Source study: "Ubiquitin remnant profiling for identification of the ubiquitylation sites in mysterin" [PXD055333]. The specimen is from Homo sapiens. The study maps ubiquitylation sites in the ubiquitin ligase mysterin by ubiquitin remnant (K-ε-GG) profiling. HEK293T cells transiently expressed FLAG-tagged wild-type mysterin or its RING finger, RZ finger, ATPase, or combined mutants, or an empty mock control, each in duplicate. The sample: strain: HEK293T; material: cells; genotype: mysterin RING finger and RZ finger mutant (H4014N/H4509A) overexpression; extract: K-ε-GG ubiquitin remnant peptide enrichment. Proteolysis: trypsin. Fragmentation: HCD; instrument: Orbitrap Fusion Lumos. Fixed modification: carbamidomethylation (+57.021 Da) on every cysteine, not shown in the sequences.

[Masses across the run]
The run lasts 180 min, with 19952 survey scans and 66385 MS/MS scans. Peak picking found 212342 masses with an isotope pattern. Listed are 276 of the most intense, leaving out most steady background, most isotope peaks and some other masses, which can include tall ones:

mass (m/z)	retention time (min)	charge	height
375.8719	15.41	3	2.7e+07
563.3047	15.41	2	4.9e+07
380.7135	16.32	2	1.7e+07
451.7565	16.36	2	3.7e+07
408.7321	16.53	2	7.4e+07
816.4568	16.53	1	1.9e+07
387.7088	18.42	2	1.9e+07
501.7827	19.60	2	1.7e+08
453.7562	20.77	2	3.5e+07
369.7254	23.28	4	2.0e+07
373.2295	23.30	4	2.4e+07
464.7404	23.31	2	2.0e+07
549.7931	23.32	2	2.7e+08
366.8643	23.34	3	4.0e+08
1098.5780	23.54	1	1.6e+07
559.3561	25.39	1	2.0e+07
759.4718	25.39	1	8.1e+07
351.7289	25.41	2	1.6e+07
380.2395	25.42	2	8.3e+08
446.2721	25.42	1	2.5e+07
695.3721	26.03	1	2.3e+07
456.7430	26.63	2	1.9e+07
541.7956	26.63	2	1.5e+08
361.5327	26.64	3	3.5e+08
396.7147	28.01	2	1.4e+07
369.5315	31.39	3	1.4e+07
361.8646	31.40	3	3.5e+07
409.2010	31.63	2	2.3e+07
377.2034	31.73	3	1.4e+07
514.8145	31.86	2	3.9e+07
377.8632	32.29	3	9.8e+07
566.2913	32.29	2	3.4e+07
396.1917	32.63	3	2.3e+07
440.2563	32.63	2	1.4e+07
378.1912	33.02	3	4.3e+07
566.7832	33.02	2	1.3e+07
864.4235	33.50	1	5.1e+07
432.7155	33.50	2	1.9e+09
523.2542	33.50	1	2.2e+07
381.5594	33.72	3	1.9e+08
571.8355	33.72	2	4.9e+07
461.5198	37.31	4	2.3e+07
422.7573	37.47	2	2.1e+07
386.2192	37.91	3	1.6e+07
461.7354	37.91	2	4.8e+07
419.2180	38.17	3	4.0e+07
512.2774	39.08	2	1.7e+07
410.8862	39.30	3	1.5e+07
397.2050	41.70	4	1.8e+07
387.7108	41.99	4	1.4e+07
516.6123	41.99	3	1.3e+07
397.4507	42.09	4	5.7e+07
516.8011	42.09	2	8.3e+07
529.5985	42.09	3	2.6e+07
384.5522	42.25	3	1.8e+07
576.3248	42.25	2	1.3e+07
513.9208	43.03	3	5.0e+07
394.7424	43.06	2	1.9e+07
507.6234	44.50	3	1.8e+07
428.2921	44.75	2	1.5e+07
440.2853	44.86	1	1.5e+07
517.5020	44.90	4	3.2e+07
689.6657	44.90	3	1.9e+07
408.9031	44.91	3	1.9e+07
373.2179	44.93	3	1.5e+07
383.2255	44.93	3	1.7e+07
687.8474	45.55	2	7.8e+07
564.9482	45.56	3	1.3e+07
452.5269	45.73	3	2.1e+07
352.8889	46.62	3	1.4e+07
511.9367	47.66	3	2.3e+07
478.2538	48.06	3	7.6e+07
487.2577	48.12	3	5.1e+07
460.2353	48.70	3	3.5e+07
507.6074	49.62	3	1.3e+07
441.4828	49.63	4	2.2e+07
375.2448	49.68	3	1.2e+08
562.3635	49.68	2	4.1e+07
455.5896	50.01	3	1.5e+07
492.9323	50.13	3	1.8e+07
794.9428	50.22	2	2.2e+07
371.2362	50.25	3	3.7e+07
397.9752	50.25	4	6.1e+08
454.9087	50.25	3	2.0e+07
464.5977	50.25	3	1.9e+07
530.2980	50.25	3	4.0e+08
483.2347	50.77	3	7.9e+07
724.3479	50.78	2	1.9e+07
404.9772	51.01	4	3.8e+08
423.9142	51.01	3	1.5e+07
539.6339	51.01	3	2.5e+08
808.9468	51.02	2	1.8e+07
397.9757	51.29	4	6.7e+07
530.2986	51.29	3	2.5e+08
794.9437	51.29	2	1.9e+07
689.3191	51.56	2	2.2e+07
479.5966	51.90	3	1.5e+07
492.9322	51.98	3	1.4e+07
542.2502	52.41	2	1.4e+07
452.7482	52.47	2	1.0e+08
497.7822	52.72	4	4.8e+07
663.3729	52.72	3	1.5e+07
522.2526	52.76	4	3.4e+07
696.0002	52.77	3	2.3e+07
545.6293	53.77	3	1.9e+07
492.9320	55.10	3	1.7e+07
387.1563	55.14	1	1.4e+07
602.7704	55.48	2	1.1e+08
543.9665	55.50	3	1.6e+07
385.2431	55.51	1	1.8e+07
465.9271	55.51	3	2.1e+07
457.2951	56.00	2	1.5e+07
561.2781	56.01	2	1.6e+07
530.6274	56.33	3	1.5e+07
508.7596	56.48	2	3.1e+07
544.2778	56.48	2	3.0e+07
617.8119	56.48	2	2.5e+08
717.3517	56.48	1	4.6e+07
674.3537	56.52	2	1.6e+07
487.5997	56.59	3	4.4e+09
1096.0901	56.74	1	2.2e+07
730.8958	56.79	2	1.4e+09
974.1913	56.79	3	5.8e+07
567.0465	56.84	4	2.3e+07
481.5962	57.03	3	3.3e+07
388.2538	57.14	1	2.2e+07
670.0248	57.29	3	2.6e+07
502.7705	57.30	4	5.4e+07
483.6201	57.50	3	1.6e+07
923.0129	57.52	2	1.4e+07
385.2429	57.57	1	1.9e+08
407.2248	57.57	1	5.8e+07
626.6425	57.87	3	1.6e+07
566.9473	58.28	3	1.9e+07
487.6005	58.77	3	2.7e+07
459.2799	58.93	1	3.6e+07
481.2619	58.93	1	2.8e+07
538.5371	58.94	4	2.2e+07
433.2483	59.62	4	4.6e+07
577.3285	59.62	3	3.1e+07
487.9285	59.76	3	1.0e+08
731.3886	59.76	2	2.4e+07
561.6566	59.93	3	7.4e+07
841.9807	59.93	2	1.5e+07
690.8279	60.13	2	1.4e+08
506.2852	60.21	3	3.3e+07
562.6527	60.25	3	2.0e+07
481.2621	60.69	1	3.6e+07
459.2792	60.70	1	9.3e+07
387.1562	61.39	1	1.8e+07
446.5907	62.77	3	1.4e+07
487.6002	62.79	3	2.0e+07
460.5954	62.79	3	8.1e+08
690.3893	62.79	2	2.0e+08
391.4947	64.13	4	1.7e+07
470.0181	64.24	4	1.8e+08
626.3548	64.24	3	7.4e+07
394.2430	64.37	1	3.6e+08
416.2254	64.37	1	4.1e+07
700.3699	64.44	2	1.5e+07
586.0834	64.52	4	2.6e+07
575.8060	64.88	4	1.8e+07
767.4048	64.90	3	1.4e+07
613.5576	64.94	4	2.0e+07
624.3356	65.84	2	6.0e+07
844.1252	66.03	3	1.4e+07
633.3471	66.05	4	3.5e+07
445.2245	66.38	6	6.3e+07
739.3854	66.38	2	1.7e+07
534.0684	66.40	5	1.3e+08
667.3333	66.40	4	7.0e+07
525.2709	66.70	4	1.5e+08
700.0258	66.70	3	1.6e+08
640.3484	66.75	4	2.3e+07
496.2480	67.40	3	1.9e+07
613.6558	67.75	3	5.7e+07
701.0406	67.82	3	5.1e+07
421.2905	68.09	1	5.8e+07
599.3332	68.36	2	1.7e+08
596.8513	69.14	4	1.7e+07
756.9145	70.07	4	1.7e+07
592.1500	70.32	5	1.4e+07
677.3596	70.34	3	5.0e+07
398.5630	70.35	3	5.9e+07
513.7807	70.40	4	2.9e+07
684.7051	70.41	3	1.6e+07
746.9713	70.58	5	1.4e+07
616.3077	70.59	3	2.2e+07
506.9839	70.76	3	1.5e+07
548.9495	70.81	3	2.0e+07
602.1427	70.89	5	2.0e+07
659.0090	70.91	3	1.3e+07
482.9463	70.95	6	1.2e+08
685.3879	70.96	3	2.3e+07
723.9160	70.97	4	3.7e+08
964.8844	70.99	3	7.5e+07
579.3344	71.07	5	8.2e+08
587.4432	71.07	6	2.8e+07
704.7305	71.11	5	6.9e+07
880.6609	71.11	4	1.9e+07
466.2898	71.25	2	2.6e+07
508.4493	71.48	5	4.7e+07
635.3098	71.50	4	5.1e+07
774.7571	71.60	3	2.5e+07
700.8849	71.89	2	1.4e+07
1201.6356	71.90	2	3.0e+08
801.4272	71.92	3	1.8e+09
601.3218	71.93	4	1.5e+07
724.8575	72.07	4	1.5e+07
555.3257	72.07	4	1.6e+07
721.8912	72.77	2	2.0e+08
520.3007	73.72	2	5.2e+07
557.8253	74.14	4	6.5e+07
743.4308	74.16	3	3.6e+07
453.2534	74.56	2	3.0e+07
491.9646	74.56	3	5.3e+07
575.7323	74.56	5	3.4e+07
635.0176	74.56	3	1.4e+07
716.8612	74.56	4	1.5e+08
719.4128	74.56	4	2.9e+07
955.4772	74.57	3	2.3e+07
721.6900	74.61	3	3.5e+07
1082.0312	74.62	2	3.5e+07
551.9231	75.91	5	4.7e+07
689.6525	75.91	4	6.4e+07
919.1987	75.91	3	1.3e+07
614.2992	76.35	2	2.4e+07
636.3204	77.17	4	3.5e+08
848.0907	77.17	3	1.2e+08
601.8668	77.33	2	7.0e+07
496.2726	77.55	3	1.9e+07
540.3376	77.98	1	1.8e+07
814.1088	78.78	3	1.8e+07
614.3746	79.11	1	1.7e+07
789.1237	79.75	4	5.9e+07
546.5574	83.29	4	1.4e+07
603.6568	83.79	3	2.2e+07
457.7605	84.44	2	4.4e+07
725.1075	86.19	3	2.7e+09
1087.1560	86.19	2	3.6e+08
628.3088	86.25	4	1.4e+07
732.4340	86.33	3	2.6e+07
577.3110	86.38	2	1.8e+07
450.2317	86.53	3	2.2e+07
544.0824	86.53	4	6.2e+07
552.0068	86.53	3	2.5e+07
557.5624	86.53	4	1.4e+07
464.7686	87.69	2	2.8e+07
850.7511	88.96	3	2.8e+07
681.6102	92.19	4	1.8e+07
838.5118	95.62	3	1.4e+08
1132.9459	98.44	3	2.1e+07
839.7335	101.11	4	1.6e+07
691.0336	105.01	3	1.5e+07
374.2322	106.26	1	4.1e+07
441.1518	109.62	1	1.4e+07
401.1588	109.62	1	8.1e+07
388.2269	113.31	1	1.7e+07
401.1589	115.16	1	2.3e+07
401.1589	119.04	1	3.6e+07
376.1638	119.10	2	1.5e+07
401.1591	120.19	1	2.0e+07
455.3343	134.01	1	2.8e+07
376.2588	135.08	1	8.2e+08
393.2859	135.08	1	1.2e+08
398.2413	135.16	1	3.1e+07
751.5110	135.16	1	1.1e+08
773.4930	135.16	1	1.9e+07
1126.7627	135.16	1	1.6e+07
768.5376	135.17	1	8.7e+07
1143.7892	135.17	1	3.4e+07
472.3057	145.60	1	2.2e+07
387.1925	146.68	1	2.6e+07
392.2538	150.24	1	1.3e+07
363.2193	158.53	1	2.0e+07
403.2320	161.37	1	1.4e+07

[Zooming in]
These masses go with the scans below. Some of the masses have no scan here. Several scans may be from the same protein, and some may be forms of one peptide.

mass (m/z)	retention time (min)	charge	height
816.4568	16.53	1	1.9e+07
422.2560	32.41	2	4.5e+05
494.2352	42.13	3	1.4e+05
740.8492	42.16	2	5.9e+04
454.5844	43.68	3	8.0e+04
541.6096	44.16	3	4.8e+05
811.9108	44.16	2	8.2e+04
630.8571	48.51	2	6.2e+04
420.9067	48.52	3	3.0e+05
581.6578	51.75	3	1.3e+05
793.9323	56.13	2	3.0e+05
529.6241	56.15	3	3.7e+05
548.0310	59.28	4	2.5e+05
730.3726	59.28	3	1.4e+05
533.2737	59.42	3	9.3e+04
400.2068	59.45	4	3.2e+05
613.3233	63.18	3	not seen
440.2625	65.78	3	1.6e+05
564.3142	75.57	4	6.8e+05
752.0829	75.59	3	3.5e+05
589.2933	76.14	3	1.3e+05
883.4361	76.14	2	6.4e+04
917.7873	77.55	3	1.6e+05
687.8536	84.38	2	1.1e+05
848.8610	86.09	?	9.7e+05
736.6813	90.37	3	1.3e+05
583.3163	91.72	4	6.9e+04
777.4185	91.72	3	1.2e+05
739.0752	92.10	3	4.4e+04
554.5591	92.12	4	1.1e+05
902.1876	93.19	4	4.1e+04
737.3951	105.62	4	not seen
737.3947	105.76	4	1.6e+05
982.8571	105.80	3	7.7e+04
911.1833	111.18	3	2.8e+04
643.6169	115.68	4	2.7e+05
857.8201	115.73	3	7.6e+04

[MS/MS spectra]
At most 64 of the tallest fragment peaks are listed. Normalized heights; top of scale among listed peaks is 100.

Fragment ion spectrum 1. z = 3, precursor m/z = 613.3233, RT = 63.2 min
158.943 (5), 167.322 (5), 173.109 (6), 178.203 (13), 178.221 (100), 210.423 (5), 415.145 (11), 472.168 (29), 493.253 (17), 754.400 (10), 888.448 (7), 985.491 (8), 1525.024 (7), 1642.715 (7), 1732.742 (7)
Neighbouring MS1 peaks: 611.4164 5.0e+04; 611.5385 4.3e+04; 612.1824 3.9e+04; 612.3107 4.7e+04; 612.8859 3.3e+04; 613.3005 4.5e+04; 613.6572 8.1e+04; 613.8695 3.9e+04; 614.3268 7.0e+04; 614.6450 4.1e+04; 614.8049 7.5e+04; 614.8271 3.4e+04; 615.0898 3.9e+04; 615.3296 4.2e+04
Possible sequences:
- TPALEELVPGSEEK[GG]PK (confidence 50%)
- TPALEELVPGSEEKPK[GG] (confidence 10%)
The doubt is over which residue is modified.
Fragment assignments, assuming the first: {"y8++": 493.253, "b7+": 754.400, "y8+": 985.491, "y7+": 888.448}

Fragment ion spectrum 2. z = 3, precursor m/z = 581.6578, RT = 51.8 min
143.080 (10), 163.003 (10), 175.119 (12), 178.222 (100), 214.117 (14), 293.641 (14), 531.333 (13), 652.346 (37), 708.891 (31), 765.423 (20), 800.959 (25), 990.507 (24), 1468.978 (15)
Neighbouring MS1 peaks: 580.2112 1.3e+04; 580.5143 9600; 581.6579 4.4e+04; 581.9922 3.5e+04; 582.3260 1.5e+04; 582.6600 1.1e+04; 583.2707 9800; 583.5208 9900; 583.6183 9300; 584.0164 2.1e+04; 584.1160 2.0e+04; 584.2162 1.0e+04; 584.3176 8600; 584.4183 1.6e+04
Possible sequences:
- AAALLAK[GG]QAEMEVKR (confidence 98%)
Fragment assignments: {"y10++": 652.346, "y11++": 708.891, "y13++": 800.959, "y8+": 990.507, "y12++": 765.423, "b3+": 214.117, "y4+": 531.333, "y1+": 175.119, "b2+": 143.080}

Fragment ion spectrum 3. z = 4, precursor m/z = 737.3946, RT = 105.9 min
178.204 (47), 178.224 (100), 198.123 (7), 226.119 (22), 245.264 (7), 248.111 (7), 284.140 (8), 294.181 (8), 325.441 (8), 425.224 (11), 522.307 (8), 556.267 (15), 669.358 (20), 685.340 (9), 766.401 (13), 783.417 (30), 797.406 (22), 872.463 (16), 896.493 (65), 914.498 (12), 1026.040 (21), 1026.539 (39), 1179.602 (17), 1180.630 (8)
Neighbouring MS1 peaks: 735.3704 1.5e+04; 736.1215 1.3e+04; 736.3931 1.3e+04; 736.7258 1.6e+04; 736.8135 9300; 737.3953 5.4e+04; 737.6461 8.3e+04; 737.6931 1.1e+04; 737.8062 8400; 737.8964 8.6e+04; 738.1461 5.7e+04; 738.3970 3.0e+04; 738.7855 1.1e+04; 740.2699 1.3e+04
Possible sequences:
- KFVFFNIPQIQYKNPWVQIMMFK (confidence 90%)
Fragment assignments: {"b7+": 896.493, "b16++ 13C": 1026.539, "b6+": 783.417, "internal PQ": 226.119, "y6+": 797.406, "b16++": 1026.040, "y5+": 669.358, "y9+": 1179.602, "y4+": 556.267, "b6-NH3+": 766.401, "y3+": 425.224, "b4+": 522.307, "y2+": 294.181, "internal PW": 284.140, "internal PQ-CO": 198.123}

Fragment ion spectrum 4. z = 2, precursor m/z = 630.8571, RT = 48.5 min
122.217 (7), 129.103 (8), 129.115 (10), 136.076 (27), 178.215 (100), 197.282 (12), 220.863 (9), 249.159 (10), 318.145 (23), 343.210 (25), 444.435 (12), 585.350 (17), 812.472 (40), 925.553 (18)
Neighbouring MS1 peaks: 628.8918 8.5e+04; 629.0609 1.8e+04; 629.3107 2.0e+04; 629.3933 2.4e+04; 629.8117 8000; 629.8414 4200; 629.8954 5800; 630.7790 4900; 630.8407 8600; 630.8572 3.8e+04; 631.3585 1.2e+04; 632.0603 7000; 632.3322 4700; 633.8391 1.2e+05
Possible sequences:
- ATYINLK[GG]PAR (confidence 90%)
Fragment assignments: {"y6+": 812.472, "immonium Y": 136.076, "y3+": 343.210, "b3-H2O+": 318.145, "y7+": 925.553, "y4+": 585.350, "immonium R": 129.115}

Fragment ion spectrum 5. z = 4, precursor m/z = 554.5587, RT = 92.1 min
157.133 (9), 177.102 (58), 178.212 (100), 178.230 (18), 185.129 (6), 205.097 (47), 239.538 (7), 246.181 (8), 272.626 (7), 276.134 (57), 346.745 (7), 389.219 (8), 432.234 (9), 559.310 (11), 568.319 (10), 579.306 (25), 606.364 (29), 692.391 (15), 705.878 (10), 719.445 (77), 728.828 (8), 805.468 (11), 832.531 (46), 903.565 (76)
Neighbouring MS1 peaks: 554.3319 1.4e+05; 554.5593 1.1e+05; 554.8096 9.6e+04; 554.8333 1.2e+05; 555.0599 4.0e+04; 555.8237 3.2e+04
Possible sequences:
- KHLNTQQLTAFQLLFAWR (confidence 90%)
Fragment assignments: {"y4+": 579.306, "y5+": 692.391, "b10-H2O++": 559.310, "y6+": 805.468, "b12++": 705.878, "b10++": 568.319, "y3+": 432.234}
Probably co-isolated: GFALLNFVVK/2 at m/z 554.33, with b2+ 205.097, y2+ 246.181, b3+ 276.134, b4+ 389.219, y5+ 606.364, y6+ 719.445, y7+ 832.531, y8+ 903.565

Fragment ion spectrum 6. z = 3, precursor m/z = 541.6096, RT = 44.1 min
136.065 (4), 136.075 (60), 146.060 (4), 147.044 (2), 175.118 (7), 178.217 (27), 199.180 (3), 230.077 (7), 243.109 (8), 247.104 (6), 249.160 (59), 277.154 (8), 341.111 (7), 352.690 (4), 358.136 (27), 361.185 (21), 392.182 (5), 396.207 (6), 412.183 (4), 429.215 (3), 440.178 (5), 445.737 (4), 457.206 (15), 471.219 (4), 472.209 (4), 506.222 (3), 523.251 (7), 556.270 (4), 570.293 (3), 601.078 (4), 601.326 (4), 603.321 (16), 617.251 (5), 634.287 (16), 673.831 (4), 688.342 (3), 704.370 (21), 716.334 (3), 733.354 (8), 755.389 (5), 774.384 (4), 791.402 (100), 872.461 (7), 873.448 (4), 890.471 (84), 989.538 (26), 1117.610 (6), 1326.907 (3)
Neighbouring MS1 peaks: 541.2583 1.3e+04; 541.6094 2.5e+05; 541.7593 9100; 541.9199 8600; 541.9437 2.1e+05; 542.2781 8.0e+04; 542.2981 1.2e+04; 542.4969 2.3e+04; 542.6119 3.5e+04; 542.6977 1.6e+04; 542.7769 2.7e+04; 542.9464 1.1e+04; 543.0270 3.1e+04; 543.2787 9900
Possible sequences:
- YIDNQVVSTK[GG]GER (confidence 99%)
Fragment assignments: {"y6+": 791.402, "y7+": 890.471, "immonium Y": 136.075, "a2+": 249.160, "internal DNQ": 358.136, "y8+": 989.538, "y5+": 704.370, "y3+": 361.185, "b5+": 634.287, "y4+": 603.321, "internal DNQV": 457.206, "b6+": 733.354, "b2+": 277.154, "internal NQ": 243.109, "y7-H2O+": 872.461, "internal DN": 230.077, "y1+": 175.118, "y6++": 396.207, "y9+": 1117.610, "b5-NH3+": 617.251, "b3+": 392.182, "y7++": 445.737, "internal IDNQ": 471.219, "y11++": 673.831, "y5++": 352.690, "y7-NH3+": 873.448, "y6-NH3+": 774.384, "b4+": 506.222, "b6-NH3+": 716.334}

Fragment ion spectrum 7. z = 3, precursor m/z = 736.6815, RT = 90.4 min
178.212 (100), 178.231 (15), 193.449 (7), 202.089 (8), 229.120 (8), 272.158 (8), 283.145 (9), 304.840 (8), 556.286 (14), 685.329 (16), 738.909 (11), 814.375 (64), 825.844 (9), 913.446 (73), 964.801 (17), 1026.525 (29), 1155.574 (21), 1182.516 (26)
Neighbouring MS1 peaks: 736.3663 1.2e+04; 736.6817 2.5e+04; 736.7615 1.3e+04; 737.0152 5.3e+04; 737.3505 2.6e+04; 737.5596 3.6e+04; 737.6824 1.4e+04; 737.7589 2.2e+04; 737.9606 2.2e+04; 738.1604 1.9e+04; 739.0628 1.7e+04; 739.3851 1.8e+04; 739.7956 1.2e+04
Possible sequences:
- CSSVK[GG]YDVEIVEEYFAR (confidence 90%)
Fragment assignments: {"y7+": 913.446, "y6+": 814.375, "y8+": 1026.525, "b9+": 1182.516, "y9+": 1155.574, "y5+": 685.329, "y4+": 556.286, "internal VE": 229.120}

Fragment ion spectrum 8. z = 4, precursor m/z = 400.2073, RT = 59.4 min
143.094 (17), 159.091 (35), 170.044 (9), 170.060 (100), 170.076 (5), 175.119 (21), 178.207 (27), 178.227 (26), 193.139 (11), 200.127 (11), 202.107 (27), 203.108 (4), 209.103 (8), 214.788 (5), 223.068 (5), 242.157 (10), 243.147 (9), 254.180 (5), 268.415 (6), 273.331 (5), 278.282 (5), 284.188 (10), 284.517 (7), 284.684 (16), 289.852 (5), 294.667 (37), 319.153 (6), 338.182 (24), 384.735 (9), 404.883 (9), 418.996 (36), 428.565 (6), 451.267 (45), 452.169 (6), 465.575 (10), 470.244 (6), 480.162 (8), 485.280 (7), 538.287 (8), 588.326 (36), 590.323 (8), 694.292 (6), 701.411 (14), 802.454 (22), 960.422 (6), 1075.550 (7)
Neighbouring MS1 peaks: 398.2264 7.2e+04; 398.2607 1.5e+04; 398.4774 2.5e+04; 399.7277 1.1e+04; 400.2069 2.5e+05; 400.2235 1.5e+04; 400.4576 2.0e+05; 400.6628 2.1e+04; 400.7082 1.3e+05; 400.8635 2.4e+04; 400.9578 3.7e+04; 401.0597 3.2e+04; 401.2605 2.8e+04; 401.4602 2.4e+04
Possible sequences:
- WQAHCLTLHIYR (confidence 99%)
Fragment assignments: {"y3+": 451.267, "y4++": 294.667, "y4+": 588.326, "immonium W": 159.091, "y2+": 338.182, "y6+": 802.454, "y1+": 175.119, "y5+": 701.411, "y9+++": 404.883, "y8++": 538.287, "y10+++": 428.565}

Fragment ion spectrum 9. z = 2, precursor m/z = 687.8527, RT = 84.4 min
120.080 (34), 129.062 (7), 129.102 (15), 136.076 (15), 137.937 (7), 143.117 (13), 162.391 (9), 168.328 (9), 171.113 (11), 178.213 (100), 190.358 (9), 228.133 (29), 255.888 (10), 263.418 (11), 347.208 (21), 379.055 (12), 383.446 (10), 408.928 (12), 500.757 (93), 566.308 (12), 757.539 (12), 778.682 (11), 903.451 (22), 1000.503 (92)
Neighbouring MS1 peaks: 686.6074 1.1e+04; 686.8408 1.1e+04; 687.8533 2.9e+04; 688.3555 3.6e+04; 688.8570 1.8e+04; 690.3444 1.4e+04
Possible sequences: no reliable match

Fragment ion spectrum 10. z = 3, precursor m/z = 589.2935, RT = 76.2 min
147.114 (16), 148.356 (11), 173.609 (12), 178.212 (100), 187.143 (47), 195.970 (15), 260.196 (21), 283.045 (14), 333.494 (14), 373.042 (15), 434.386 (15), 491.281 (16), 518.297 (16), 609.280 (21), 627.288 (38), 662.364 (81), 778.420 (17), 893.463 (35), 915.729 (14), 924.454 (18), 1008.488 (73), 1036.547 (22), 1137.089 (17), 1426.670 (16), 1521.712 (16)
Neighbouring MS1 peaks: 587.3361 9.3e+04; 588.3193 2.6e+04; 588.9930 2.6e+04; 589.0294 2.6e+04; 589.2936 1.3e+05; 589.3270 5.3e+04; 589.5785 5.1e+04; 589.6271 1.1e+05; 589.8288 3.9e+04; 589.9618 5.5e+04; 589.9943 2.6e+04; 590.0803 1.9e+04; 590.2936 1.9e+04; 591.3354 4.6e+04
Possible sequences:
- ESK[GG]WIDDEEFLIK (confidence 99%)
Fragment assignments: {"y8+": 1008.488, "y3++": 187.143, "b4-H2O+": 627.288, "y7+": 893.463, "y2+": 260.196, "y6+": 778.420, "y1+": 147.114}

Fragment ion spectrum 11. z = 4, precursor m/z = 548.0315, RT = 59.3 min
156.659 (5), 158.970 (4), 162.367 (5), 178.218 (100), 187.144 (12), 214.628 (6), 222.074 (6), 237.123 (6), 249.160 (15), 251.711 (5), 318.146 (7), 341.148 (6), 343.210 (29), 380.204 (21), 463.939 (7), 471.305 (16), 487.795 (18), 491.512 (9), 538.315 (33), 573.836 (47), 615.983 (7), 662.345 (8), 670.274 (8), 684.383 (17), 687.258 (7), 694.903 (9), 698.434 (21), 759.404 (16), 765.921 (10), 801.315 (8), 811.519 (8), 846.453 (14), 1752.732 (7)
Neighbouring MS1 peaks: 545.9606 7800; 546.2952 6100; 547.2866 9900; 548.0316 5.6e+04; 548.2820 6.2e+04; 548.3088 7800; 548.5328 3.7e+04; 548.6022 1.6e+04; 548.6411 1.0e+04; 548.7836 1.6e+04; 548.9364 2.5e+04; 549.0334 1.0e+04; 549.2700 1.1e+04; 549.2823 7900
Possible sequences:
- NPEAEEMK[GG]ATYINLKPAR (confidence 99%)
Fragment assignments: {"y10++": 573.836, "y9++": 538.315, "y3+": 343.210, "y6+": 698.434, "y8++": 487.795, "y4+": 471.305, "y11++": 694.903, "b7+": 801.315, "b6+": 670.274, "y7+": 811.519, "b3+": 341.148}

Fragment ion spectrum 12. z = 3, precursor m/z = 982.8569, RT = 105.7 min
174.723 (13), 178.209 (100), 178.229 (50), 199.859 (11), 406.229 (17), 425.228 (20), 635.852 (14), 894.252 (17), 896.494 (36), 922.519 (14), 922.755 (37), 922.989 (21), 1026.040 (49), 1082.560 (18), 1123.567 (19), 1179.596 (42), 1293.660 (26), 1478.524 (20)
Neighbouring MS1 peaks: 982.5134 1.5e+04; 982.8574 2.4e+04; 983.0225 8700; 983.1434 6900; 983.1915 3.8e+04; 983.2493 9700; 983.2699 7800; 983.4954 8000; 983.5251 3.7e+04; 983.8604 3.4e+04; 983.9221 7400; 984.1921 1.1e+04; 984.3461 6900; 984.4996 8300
Same neutral mass as scan 3, at another charge and at about the same time. Shared peaks include that scan's b7+, b16++, y3+ and y9+.
Possible sequences:
- KFVFFNIPQIQYKNPWVQIMMFK (confidence 90%)
Fragment assignments: {"b16++": 1026.040, "y9+": 1179.596, "b7+": 896.494, "y10+": 1293.660, "y3+": 425.228, "y8+": 1082.560}

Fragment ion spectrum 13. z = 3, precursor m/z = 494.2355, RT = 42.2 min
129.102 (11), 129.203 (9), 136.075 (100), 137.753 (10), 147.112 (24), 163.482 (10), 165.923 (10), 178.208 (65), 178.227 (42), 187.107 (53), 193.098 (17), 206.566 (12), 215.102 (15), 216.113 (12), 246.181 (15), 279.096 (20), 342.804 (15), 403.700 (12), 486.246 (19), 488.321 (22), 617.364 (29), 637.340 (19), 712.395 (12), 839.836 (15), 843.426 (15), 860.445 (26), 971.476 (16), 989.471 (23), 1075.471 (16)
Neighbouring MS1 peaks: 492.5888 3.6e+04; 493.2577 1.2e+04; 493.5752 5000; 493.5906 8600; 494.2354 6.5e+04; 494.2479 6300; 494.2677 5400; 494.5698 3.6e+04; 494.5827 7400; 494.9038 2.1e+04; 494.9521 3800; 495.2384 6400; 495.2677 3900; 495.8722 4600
Possible sequences:
- GGYDVENEEK[GG]VK (confidence 99%)
Fragment assignments: {"immonium Y": 136.075, "internal DV-CO": 187.107, "y4+": 617.364, "y6+": 860.445, "y1+": 147.112, "y7+": 989.471, "y3+": 488.321, "internal YD": 279.096, "y7-H2O++": 486.246, "y7-H2O+": 971.476, "internal DV": 215.102, "y2+": 246.181, "y6-NH3+": 843.426, "y1-H2O+": 129.102}

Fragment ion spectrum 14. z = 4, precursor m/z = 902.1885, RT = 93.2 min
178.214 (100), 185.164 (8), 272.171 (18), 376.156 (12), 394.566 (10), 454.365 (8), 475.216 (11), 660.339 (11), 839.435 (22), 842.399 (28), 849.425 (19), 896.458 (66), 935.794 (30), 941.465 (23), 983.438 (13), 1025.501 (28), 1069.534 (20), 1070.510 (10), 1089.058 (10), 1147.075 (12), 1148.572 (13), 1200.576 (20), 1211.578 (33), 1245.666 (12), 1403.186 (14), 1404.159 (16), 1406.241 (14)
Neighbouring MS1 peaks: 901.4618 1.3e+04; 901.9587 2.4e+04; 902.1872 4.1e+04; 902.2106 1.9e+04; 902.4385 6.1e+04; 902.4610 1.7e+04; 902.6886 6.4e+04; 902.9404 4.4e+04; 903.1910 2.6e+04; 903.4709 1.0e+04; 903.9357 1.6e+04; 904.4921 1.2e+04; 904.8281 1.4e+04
Possible sequences:
- ARGDLEEAVQMLVEGK[GG]EEGPAAWEGPNQDLPR (confidence 90%)
Fragment assignments: {"y8+": 896.458, "y10+": 1211.578, "b8+": 842.399, "y9+": 1025.501, "b9+": 941.465, "y7+": 839.435, "b11+": 1200.576, "b10+": 1069.534, "y2+": 272.171}

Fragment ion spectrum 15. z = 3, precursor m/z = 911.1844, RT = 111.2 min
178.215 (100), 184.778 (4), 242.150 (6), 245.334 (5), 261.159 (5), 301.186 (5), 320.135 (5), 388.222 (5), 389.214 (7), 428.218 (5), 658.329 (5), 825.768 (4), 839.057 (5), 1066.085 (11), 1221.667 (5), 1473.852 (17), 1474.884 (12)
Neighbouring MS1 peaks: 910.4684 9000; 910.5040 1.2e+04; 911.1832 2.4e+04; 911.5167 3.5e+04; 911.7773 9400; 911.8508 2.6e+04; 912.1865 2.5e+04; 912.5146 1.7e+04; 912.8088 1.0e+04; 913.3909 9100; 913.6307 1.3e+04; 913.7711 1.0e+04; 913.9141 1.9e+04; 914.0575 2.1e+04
Possible sequences:
- QLFLVPTATTWPGVAHVLLIWSPGK (confidence 90%)
Fragment assignments: {"y14+": 1473.852, "y20++": 1066.085, "b3+": 389.214, "b2+": 242.150, "y3+": 301.186, "y4+": 388.222}

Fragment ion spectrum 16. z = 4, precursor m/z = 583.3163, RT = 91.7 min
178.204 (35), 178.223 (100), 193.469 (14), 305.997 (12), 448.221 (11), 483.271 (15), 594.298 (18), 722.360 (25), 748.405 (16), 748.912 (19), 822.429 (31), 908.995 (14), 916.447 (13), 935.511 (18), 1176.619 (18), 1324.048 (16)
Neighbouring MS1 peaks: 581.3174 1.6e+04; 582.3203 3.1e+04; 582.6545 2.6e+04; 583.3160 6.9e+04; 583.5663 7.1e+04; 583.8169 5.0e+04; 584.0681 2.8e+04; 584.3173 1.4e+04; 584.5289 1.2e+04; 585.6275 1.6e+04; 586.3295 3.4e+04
Possible sequences:
- HLNTQQLTAFQLLFAWRDK (confidence 90%)
Fragment assignments: {"y6+": 822.429, "b6+": 722.360, "y12++ 13C": 748.912, "y7+": 935.511, "b5+": 594.298, "y12++": 748.405, "internal TAFQ": 448.221}

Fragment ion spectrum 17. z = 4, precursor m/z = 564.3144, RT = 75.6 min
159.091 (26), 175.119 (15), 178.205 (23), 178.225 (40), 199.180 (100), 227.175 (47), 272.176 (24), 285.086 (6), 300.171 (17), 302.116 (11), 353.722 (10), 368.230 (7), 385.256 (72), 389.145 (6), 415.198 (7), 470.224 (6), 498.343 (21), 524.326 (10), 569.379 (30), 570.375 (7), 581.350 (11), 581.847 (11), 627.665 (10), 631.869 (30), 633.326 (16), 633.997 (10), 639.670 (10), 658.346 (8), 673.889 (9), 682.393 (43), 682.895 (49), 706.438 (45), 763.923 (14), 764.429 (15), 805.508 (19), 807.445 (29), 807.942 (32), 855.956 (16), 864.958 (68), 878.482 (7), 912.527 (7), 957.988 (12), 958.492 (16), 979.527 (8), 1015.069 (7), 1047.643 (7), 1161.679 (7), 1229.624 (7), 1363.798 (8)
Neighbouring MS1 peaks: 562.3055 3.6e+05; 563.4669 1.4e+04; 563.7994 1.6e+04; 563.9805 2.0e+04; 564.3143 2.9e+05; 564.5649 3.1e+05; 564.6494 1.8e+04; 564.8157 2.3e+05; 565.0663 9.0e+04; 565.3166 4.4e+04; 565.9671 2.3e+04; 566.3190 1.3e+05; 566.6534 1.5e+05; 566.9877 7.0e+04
Possible sequences:
- LIIWDSYTTNK[GG]VHAIPLR (confidence 99%)
Fragment assignments: {"a2+": 199.180, "y3+": 385.256, "y14++": 864.958, "y11++ 13C": 682.895, "b2+": 227.175, "y6+": 706.438, "y11++": 682.393, "y13++ 13C": 807.942, "y10++": 631.869, "y5+": 569.379, "y13++": 807.445, "immonium W": 159.091, "internal IW-CO": 272.176, "y4+": 498.343, "y7+": 805.508, "internal IW": 300.171, "y14-H2O++": 855.956, "y15++ 13C": 958.492, "y12++ 13C": 764.429, "y1+": 175.119, "y12++": 763.923, "y15++": 957.988, "y9++ 13C": 581.847, "y9++": 581.350, "internal WD": 302.116, "y8++": 524.326, "y6++": 353.722, "y11-NH3++": 673.889, "y11+": 1363.798, "y8+": 1047.643, "y9+": 1161.679, "internal IWD": 415.198, "y3-NH3+": 368.230, "internal WDS": 389.145}

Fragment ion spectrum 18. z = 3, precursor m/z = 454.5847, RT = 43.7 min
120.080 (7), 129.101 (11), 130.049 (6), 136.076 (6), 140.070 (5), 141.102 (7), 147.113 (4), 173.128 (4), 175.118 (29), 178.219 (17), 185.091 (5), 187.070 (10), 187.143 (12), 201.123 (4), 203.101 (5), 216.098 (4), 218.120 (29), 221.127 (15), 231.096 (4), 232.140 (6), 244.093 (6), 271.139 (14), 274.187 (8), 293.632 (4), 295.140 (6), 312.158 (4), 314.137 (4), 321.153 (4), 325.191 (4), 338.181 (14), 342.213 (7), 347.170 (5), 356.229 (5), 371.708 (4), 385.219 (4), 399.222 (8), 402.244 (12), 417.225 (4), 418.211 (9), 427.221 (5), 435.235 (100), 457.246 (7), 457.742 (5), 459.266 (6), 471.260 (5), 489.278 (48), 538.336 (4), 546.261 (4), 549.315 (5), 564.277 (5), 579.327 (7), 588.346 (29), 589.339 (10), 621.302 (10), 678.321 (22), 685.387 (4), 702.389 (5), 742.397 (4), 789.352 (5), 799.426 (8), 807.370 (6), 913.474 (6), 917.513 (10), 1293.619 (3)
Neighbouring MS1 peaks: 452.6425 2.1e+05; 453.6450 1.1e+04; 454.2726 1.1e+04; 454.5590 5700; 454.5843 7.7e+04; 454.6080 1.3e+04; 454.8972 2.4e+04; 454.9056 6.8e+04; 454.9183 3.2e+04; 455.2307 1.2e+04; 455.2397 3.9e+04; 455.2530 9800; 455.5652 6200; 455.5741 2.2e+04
Possible sequences:
- ETTISK[GG]VSQVR (confidence 99%)
Fragment assignments: {"y4+": 489.278, "y1+": 175.118, "y5+": 588.346, "y3+": 402.244, "y7+": 917.513, "y2+": 274.187, "y7++": 459.266, "y4-H2O+": 471.260, "a2+": 203.101, "b4-H2O+": 427.221, "y3-NH3+": 385.219, "b2+": 231.096, "b3-H2O+": 314.137}

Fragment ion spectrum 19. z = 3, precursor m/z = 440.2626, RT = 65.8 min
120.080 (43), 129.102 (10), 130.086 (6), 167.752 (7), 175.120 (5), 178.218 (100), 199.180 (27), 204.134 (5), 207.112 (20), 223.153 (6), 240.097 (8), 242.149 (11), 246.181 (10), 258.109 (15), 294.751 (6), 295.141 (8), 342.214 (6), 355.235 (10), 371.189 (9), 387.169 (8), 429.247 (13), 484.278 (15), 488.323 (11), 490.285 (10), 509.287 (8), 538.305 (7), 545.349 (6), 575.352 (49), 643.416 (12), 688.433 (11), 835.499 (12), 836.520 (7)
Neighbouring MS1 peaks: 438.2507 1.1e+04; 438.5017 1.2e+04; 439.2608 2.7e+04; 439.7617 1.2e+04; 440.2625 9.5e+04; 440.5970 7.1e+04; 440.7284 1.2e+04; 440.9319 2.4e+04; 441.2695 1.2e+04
Possible sequences:
- IIQEFLSK[GG]VK (confidence 99%)
Fragment assignments: {"y4+": 575.352, "immonium F": 120.080, "a2+": 199.180, "b4+": 484.278, "internal QE": 258.109, "internal SK[GG]V": 429.247, "y6+": 835.499, "y3+": 488.323, "internal IQ": 242.149, "y5+": 688.433, "b3+": 355.235, "y1-H2O+": 129.102, "y2+": 246.181, "internal QE-H2O": 240.097, "y1-NH3+": 130.086, "internal K[GG]V": 342.214}

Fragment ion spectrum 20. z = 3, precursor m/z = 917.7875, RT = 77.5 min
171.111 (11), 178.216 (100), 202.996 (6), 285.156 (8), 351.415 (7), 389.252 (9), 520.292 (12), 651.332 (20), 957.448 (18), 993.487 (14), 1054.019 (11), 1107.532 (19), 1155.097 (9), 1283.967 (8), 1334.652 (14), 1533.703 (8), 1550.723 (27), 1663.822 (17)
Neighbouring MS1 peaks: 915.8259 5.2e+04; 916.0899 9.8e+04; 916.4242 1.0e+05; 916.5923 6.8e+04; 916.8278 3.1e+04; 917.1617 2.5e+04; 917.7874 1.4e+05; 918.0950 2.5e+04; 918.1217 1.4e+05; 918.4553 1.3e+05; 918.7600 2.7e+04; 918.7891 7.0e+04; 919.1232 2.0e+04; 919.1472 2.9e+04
Possible sequences:
- VANCSLGTATIISENLNNEVMMK[GG]K (confidence 90%)
Fragment assignments: {"y12+": 1550.723, "y4+": 651.332, "y8+": 1107.532, "b10-H2O+": 957.448, "y13+": 1663.822, "y10+": 1334.652, "y7+": 993.487, "y3+": 520.292, "y18++": 1054.019, "b2+": 171.111, "y2+": 389.252, "b3+": 285.156, "y12-NH3+": 1533.703}

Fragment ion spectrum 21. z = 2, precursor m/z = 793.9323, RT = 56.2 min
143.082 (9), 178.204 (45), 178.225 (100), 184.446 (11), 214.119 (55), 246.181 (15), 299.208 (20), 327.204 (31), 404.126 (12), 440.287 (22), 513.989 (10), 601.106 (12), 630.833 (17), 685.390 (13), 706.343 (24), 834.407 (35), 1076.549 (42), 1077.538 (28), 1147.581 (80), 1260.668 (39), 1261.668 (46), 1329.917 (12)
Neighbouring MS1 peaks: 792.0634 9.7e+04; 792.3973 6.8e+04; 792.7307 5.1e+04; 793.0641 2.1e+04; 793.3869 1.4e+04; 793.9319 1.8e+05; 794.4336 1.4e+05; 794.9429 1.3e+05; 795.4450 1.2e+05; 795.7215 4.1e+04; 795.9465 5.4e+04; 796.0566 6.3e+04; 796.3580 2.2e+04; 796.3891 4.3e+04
Against scan 2, the neutral mass is about 156.10 Da lighter. Recurring here: scan 2's b2+ and b3+. Moved by the same mass, divided by the ion's charge: scan 2's y8+ to 834.407 (y7+ here), y11++ to 630.833 (y10++ here).
Possible sequences:
- AAALLAK[GG]QAEMEVK (confidence 99%)
Fragment assignments: {"y9+": 1147.581, "b3+": 214.119, "y10+ 13C": 1261.668, "y8+": 1076.549, "y10+": 1260.668, "y7+": 834.407, "b4+": 327.204, "y6+": 706.343, "b5+": 440.287, "a4+": 299.208, "y10++": 630.833, "y2+": 246.181, "b2+": 143.082}

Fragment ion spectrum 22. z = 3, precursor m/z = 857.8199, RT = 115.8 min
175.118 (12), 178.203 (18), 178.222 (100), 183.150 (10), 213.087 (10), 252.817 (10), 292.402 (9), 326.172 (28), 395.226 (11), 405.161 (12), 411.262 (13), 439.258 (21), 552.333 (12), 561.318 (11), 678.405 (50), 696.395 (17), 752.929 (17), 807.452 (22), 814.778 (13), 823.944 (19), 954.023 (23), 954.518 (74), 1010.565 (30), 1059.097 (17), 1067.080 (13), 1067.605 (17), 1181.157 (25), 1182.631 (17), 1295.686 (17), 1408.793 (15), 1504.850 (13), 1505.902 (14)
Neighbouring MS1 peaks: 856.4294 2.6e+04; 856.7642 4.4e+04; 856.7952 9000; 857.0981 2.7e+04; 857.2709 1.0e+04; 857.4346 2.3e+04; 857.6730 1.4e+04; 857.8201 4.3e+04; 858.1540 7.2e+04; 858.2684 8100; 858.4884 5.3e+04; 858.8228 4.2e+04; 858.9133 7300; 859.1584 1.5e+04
Possible sequences:
- LPDLIIFLHTLNNIFEPHVAVR (confidence 99%)
Fragment assignments: {"y8+": 954.518, "y6+": 678.405, "y17++": 1010.565, "b3+": 326.172, "y20++": 1181.157, "y16++": 954.023, "y7+": 807.452, "b4+": 439.258, "y14++": 823.944, "y11+": 1295.686, "b13++": 752.929, "y9+": 1067.605, "y12+": 1408.793, "a4+": 411.262, "b13+": 1504.850, "y1+": 175.118, "b5+": 552.333, "y7-H2O++": 395.226, "a2+": 183.150, "internal PD": 213.087}

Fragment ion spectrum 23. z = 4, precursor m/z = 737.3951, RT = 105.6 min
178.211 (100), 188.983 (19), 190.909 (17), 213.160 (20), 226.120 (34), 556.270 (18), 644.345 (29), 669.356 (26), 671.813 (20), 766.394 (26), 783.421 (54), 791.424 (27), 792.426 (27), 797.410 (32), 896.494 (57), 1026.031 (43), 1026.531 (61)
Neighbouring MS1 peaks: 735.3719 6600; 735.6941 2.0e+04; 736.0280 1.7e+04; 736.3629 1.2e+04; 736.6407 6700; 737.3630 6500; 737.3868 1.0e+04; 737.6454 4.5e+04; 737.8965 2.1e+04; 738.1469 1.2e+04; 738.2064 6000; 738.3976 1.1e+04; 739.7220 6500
Same precursor as scan 3 and at about the same time. Recurring here: that scan's b6+, b7+, b16++, y4+, y5+ and y6+.
Possible sequences:
- KFVFFNIPQIQYKNPWVQIMMFK (confidence 90%)
Fragment assignments: {"b16++ 13C": 1026.531, "b7+": 896.494, "b6+": 783.421, "b16++": 1026.031, "internal PQ": 226.120, "y6+": 797.410, "y5+": 669.356, "b6-NH3+": 766.394, "y4+": 556.270}

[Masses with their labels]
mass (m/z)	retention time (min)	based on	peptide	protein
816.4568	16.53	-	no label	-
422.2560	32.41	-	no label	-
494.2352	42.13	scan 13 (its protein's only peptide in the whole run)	GGYDVENEEK[GG]VK	HBEGF (rests on one peptide)
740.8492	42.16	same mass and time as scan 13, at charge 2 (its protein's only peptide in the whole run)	GGYDVENEEK[GG]VK	HBEGF (rests on one peptide)
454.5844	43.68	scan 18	ETTISK[GG]VSQVR	WDR3
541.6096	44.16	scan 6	YIDNQVVSTK[GG]GER	CUEDC2
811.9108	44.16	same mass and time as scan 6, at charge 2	YIDNQVVSTK[GG]GER	CUEDC2
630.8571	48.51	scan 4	ATYINLK[GG]PAR	CUEDC2
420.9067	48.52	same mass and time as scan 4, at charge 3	ATYINLK[GG]PAR	CUEDC2
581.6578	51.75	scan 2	AAALLAK[GG]QAEMEVKR	UBXN4
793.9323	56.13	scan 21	AAALLAK[GG]QAEMEVK	UBXN4
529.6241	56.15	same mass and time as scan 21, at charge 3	AAALLAK[GG]QAEMEVK	UBXN4
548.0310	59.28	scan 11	NPEAEEMK[GG]ATYINLKPAR	CUEDC2
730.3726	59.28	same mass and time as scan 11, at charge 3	NPEAEEMK[GG]ATYINLKPAR	CUEDC2
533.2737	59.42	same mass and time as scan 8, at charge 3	WQAHCLTLHIYR	UBR4
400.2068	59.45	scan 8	WQAHCLTLHIYR	UBR4
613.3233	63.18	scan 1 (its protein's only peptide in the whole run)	TPALEELVPGSEEK[GG]PK (only a guess)	SLC35E2B (or a close relative), if the peptide is right (rests on one peptide)
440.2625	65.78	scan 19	IIQEFLSK[GG]VK	MSH2
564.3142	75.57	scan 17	LIIWDSYTTNK[GG]VHAIPLR	GNB1 (or a close relative)
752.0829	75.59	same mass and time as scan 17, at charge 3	LIIWDSYTTNK[GG]VHAIPLR	GNB1 (or a close relative)
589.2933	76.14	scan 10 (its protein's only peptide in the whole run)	ESK[GG]WIDDEEFLIK	PI4K2B (rests on one peptide)
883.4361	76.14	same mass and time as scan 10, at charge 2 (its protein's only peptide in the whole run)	ESK[GG]WIDDEEFLIK	PI4K2B (rests on one peptide)
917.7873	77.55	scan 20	VANCSLGTATIISENLNNEVMMK[GG]K	RAB11FIP1
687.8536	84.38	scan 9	no label	-
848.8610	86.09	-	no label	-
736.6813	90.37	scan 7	CSSVK[GG]YDVEIVEEYFAR	UBR4
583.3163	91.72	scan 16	HLNTQQLTAFQLLFAWRDK	EXOSC10
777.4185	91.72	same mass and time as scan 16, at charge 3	HLNTQQLTAFQLLFAWRDK	EXOSC10
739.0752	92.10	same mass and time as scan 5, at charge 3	KHLNTQQLTAFQLLFAWR	EXOSC10
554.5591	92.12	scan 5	KHLNTQQLTAFQLLFAWR	EXOSC10
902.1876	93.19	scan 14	ARGDLEEAVQMLVEGK[GG]EEGPAAWEGPNQDLPR	CUEDC2
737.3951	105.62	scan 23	KFVFFNIPQIQYKNPWVQIMMFK	MRPS25
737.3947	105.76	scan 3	KFVFFNIPQIQYKNPWVQIMMFK	MRPS25
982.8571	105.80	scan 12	KFVFFNIPQIQYKNPWVQIMMFK	MRPS25
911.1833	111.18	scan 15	QLFLVPTATTWPGVAHVLLIWSPGK	HPS6
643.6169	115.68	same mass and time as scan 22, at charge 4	LPDLIIFLHTLNNIFEPHVAVR	MRPS2
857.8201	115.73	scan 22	LPDLIIFLHTLNNIFEPHVAVR	MRPS2

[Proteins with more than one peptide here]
- Scans 2 and 21: 2 peptides of UBX domain-containing protein 4 (UBXN4, Q92575). These scans cover residues 295-309 of its 508 residues.
- Scans 4, 6, 11 and 14: 4 peptides of CUE domain-containing protein 2 (CUEDC2, Q9H467). These scans cover residues 171-202, 247-259 and 265-282 of its 287 residues.
- Scans 5 and 16: 2 peptides of Exosome complex component 10 (EXOSC10, Q01780). These scans cover residues 500-519 of its 885 residues.
- Scans 7 and 8: 2 peptides of E3 ubiquitin-protein ligase UBR4 (UBR4, Q5T4S7). These scans cover residues 1080-1096 and 3426-3437 of its 5183 residues.